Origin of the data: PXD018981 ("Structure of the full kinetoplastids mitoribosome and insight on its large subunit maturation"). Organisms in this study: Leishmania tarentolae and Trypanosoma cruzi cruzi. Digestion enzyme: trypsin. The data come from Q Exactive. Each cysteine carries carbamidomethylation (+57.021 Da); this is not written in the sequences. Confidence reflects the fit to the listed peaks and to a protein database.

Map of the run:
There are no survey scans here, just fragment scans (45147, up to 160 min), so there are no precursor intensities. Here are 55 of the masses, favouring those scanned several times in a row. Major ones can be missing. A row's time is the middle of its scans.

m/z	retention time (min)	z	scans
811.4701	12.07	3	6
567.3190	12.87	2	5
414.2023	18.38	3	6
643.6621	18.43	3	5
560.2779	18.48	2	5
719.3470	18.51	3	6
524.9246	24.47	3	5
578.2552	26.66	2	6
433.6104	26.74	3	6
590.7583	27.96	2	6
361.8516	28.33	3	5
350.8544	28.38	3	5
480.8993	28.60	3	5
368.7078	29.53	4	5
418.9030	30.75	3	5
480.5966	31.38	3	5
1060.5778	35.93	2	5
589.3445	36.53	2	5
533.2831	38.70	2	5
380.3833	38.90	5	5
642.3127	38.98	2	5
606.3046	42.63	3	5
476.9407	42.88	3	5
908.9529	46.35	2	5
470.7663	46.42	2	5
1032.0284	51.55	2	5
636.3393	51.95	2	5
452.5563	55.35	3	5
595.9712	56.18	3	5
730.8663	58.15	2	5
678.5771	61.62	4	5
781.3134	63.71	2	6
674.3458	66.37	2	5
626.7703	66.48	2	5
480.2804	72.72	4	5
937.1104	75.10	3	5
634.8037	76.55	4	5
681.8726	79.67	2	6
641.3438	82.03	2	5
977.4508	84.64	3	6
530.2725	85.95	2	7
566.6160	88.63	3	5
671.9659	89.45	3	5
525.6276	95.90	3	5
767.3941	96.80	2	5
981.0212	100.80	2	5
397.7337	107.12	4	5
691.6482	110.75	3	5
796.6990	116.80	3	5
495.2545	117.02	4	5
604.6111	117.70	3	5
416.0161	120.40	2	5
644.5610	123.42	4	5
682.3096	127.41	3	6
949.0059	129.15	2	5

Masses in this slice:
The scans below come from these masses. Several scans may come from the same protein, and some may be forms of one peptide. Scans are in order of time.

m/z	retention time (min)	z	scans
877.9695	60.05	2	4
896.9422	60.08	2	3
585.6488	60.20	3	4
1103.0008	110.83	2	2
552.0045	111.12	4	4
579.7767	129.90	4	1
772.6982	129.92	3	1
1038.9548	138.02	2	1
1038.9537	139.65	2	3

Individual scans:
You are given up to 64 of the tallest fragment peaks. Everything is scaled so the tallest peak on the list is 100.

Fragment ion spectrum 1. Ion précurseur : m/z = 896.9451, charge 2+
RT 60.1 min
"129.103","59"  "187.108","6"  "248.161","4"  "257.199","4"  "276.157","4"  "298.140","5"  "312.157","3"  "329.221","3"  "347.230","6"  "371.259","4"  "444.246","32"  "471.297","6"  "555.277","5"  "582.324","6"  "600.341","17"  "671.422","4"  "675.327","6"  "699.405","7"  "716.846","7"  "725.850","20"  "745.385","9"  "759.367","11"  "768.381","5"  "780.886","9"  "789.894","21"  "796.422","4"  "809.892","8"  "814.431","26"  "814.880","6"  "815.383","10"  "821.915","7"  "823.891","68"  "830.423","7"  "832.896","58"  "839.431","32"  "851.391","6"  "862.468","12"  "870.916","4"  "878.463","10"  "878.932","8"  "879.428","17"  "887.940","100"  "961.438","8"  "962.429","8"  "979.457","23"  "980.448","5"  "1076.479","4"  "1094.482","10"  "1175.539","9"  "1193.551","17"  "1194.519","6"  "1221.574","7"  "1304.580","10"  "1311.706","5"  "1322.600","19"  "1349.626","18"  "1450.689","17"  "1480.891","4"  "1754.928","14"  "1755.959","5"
Top hit: unidentified

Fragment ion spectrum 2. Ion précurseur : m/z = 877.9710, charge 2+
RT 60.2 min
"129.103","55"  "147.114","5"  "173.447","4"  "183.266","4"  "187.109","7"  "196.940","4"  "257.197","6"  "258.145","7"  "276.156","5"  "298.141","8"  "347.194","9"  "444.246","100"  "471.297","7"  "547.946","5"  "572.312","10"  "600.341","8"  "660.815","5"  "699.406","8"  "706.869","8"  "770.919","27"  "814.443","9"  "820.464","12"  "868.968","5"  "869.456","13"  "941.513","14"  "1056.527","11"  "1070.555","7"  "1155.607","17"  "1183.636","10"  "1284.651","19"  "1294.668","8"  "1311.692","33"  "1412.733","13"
Top hit: DVKKEVDQQLQPAEK (99%)
Ion assignments: 129.103 y1-H2O; 147.114 y1; 187.109 a2; 257.197 int(KK); 258.145 y2-H2O; 276.156 y2; 298.141 int(PAE); 347.194 y3; 444.246 y4; 471.297 b4; 572.312 y5; 600.341 b5; 699.406 b6; 706.869 y12++; 770.919 y13++; 814.443 b7; 820.464 y14++; 868.968 p-H2O++; 869.456 p-NH3++; 941.513 y8; 1056.527 y9; 1070.555 b9; 1155.607 y10; 1183.636 b10; 1284.651 y11; 1294.668 b11-NH3; 1311.692 b11; 1412.733 y12

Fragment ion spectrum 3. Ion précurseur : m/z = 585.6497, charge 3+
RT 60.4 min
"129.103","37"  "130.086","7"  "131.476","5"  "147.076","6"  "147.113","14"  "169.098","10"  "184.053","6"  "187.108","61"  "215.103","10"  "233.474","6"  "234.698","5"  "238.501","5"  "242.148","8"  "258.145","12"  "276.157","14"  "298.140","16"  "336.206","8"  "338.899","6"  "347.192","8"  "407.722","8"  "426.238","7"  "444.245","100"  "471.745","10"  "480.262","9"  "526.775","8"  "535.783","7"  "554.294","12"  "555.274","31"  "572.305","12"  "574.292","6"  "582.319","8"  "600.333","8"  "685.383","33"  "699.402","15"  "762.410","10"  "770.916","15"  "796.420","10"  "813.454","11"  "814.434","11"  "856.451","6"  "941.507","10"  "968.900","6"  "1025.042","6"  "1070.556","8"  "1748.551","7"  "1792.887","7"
Same neutral mass as scan 2, at another charge and at about the same time. Recurring here: that scan's b9, y1, y2, y3, y4, y5, y8 and y13++.
Top hit: DVKKEVDQQLQPAEK (99%)
Ion assignments: 129.103 y1-H2O; 130.086 y1-NH3; 147.113 y1; 169.098 int(PA); 187.108 a2; 215.103 b2; 258.145 y2-H2O; 276.157 y2; 298.140 int(PAE); 347.192 y3; 407.722 b7++; 426.238 y4-H2O; 444.245 y4; 471.745 b8++; 526.775 b9-H2O++; 535.783 b9++; 554.294 y5-H2O; 555.274 y5-NH3; 572.305 y5; 582.319 b5-H2O; 600.333 b5; 685.383 y6; 699.402 b6; 762.410 y13-NH3++; 770.916 y13++; 796.420 b7-H2O; 813.454 y7; 814.434 b7; 941.507 y8; 1070.556 b9

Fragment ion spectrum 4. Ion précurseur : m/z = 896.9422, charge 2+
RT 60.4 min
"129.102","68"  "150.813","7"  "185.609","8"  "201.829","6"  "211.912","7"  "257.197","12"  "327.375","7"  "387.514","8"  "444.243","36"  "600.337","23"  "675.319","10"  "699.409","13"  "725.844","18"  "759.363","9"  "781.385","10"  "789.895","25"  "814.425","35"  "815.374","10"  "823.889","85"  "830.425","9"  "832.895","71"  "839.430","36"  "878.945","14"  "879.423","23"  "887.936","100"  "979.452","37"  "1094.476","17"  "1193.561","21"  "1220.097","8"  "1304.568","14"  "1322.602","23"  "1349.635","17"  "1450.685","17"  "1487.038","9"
Top hit: none found

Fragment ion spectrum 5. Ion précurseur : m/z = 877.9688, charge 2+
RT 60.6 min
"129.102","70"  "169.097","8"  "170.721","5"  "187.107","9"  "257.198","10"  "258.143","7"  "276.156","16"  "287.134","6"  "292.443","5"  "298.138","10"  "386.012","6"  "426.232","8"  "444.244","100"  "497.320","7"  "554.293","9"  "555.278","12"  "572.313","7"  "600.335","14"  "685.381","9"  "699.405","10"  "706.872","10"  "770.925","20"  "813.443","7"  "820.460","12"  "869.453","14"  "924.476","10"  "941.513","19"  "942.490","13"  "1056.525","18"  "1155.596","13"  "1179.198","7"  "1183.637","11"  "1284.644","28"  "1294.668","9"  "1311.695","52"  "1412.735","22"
The same neutral mass as scan 3, in a different charge state and at about the same time. Recurring here: scan 3's b6, y2, y4, y5, y6, y7, y8 and y13++.
Top hit: DVKKEVDQQLQPAEK (99%)
Ion assignments: 129.102 y1-H2O; 169.097 int(PA); 187.107 a2; 257.198 int(KK); 258.143 y2-H2O; 276.156 y2; 298.138 int(PAE); 426.232 y4-H2O; 444.244 y4; 554.293 y5-H2O; 555.278 y5-NH3; 572.313 y5; 600.335 b5; 685.381 y6; 699.405 b6; 706.872 y12++; 770.925 y13++; 813.443 y7; 820.460 y14++; 869.453 p-NH3++; 924.476 b8-H2O; 941.513 y8; 942.490 b8; 1056.525 y9; 1155.596 y10; 1183.637 b10; 1284.644 y11; 1294.668 b11-NH3; 1311.695 b11; 1412.735 y12

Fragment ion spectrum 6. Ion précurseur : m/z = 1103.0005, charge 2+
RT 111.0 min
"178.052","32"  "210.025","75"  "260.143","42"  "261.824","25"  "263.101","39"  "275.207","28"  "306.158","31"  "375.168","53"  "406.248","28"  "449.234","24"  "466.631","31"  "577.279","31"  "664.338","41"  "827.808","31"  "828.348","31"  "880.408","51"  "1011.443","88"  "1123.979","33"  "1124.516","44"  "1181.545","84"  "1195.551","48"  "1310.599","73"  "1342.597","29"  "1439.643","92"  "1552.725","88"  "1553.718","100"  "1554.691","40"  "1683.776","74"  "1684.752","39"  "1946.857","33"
Top hit: MKDFMLEEGIMTDEEMKK (99%)
Ion assignments: 260.143 b2; 263.101 int(DF); 275.207 y2; 375.168 b3; 406.248 y3; 664.338 y5; 880.408 y7; 1011.443 y8; 1124.516 y9; 1181.545 y10; 1310.599 y11; 1439.643 y12; 1552.725 y13; 1553.718 y13 iso1; 1683.776 y14

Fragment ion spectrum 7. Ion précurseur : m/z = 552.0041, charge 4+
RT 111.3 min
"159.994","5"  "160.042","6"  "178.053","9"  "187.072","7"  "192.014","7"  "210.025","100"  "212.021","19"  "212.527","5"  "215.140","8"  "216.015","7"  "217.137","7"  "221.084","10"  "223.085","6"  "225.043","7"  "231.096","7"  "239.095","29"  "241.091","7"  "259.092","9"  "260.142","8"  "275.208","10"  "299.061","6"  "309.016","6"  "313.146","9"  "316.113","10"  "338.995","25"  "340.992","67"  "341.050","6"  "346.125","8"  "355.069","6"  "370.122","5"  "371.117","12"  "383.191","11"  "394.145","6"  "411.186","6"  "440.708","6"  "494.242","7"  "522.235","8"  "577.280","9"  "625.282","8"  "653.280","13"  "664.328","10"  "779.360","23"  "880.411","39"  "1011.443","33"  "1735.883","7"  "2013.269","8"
The same neutral mass as scan 6, in a different charge state and at about the same time. The peaks in common include scan 6's b2, y2, y5, y7 and y8.
Top hit: MKDFMLEEGIMTDEEMKK (90%)
Ion assignments: 260.142 b2; 275.208 y2; 316.113 int(EEG); 346.125 int(TDE); 394.145 int(DFM); 440.708 y7++; 494.242 a4; 522.235 b4; 625.282 a5; 653.280 b5; 664.328 y5; 779.360 y6; 880.411 y7; 1011.443 y8

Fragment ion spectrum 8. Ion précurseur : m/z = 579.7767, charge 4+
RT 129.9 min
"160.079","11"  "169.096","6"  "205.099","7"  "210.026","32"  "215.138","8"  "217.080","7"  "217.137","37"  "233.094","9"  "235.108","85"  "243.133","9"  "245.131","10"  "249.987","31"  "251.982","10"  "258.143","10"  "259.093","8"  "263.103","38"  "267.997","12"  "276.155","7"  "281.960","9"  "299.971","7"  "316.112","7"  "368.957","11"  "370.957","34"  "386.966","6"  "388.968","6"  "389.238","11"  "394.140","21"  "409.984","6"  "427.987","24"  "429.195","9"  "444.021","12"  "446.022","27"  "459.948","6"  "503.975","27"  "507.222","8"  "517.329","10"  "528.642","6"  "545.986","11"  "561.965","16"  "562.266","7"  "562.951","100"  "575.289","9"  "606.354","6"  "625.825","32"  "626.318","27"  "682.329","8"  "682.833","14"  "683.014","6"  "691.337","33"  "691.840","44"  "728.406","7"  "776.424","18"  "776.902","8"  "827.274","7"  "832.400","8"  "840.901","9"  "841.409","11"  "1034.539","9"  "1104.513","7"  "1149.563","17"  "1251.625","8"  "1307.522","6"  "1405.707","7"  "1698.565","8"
Top hit: DFMLEEGIMTDEEMKKLEK (99%)
Ion assignments: 235.108 a2; 258.143 y2-H2O; 263.103 b2; 276.155 y2; 316.112 int(EEG); 389.238 y3; 394.140 b3; 429.195 int(LEEG); 507.222 b4; 517.329 y4; 575.289 y9++; 625.825 y10++; 682.329 y11-H2O++; 682.833 y11-NH3++; 691.337 y11++; 691.840 y11++ iso1; 832.400 y14-NH3++; 840.901 y14++; 841.409 y14++ iso1; 1034.539 y8; 1149.563 y9

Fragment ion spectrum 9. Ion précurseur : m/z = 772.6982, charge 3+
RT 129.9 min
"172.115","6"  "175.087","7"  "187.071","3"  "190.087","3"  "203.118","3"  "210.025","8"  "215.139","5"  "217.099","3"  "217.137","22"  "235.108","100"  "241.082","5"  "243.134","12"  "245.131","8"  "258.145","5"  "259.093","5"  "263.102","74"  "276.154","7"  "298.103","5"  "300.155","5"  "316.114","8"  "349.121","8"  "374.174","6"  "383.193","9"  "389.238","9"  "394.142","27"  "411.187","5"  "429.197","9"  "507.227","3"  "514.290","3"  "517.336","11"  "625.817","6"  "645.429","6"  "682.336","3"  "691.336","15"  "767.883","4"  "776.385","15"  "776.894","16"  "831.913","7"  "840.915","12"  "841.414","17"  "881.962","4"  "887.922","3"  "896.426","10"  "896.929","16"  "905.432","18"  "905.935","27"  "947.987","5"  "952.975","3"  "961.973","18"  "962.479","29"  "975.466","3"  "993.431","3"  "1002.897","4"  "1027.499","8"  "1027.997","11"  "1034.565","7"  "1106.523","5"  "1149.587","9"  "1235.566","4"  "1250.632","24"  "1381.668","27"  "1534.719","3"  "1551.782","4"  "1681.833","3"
Same neutral mass as scan 8, at another charge and at about the same time. The peaks in common include that scan's b4, y2, y3, y4, y9, y10++, y11++ and y14++.
Top hit: DFMLEEGIMTDEEMKKLEK (99%)
Ion assignments: 187.071 int(EG); 215.139 int(LE-CO); 217.137 int(ML-CO); 235.108 a2; 241.082 int(EE-H2O); 243.134 int(LE); 245.131 int(ML); 258.145 y2-H2O; 259.093 int(EE); 263.102 b2; 276.154 y2; 298.103 int(EEG-H2O); 300.155 int(EGI); 316.114 int(EEG); 374.174 int(MLE); 389.238 y3; 394.142 b3; 429.197 int(LEEG); 507.227 b4; 517.336 y4; 625.817 y10++; 645.429 y5; 682.336 y11-H2O++; 691.336 y11++; 767.883 y13-NH3++; 776.385 y13++; 776.894 y13++ iso1; 831.913 y14-H2O++; 840.915 y14++; 841.414 y14++ iso1; 896.426 y15-H2O++; 896.929 y15-NH3++; 905.432 y15++; 905.935 y15++ iso1; 952.975 y16-H2O++; 961.973 y16++; 962.479 y16++ iso1; 1027.499 y17++; 1027.997 y17++ iso1; 1034.565 y8; 1149.587 y9; 1250.632 y10; 1381.668 y11; 1551.782 y13

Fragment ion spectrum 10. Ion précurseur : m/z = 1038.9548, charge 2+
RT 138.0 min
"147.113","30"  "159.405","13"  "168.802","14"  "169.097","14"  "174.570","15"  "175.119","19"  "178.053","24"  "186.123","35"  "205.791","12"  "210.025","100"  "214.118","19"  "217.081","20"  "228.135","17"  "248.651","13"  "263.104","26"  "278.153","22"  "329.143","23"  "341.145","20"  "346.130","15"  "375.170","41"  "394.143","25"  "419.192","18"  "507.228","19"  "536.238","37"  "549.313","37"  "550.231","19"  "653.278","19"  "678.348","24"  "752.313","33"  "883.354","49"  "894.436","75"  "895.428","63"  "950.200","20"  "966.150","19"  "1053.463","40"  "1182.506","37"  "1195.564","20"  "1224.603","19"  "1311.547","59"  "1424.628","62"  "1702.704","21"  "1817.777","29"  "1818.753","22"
Relative to scan 6, this peptide measures about 128.09 Da lighter. Recurring here: that scan's b3. Moved by the same mass: that scan's y2 to 147.113 (y1 here), y3 to 278.153 (y2 here), y5 to 536.238 (y4 here), y7 to 752.313 (y6 here), y8 to 883.354 (y7 here).
Top hit: MKDFMLEEGIMTDEEMK (99%)
Ion assignments: 147.113 y1; 278.153 y2; 375.170 b3; 394.143 int(DFM); 507.228 int(DFML); 536.238 y4; 653.278 b5; 752.313 y6; 883.354 y7; 1053.463 y9; 1182.506 y10; 1311.547 y11; 1424.628 y12; 1817.777 y15

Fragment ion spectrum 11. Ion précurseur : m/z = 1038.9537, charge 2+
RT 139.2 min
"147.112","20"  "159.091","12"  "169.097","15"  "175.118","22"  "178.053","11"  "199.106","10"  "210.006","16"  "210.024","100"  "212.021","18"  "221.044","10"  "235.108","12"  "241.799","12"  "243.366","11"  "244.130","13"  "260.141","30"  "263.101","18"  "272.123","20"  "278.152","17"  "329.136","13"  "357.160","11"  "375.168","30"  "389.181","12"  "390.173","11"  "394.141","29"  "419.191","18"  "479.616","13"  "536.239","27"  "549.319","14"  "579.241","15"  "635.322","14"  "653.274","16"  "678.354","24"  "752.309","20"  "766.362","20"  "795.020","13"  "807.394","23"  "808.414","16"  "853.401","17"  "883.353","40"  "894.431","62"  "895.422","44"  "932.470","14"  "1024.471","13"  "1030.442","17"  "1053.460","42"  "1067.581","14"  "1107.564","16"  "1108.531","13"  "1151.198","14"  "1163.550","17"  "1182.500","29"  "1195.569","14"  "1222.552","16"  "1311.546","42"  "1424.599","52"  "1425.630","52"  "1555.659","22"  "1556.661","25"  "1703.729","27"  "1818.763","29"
The same precursor as scan 10. The peaks in common include scan 10's y1, y2, y4, y6, y7, y9, y10 and y11.
Top hit: MKDFMLEEGIMTDEEMK (99%)
Ion assignments: 147.112 y1; 260.141 b2; 278.152 y2; 357.160 b3-H2O; 375.168 b3; 389.181 y3-H2O; 390.173 y3-NH3; 394.141 int(DFM); 536.239 y4; 653.274 b5; 752.309 y6; 766.362 b6; 883.353 y7; 1030.442 p-NH3++; 1053.460 y9; 1182.500 y10; 1311.546 y11; 1555.659 y13; 1556.661 y13 iso1

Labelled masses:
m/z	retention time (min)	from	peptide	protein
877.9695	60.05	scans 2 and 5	DVKKEVDQQLQPAEK	Pyruvate dehydrogenase E1 component subunit alpha (O96865)
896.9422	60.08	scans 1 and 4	unlabelled	-
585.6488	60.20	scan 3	DVKKEVDQQLQPAEK	Pyruvate dehydrogenase E1 component subunit alpha (O96865)
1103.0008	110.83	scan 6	MKDFMLEEGIMTDEEMKK	Pyruvate dehydrogenase E1 component subunit alpha (O96865)
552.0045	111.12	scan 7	MKDFMLEEGIMTDEEMKK	Pyruvate dehydrogenase E1 component subunit alpha (O96865)
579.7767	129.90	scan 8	DFMLEEGIMTDEEMKKLEK	Pyruvate dehydrogenase E1 component subunit alpha (O96865)
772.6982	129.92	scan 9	DFMLEEGIMTDEEMKKLEK	Pyruvate dehydrogenase E1 component subunit alpha (O96865)
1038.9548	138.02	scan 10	MKDFMLEEGIMTDEEMK	Pyruvate dehydrogenase E1 component subunit alpha (O96865)
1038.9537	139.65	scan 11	MKDFMLEEGIMTDEEMK	Pyruvate dehydrogenase E1 component subunit alpha (O96865)

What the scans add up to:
- Scans 2, 3, 5, 6, 7, 8, 9, 10 and 11: 4 peptides of Pyruvate dehydrogenase E1 component subunit alpha (C3747_2g671, O96865, Trypanosoma cruzi). These scans cover residues 311-346 of its 378 residues.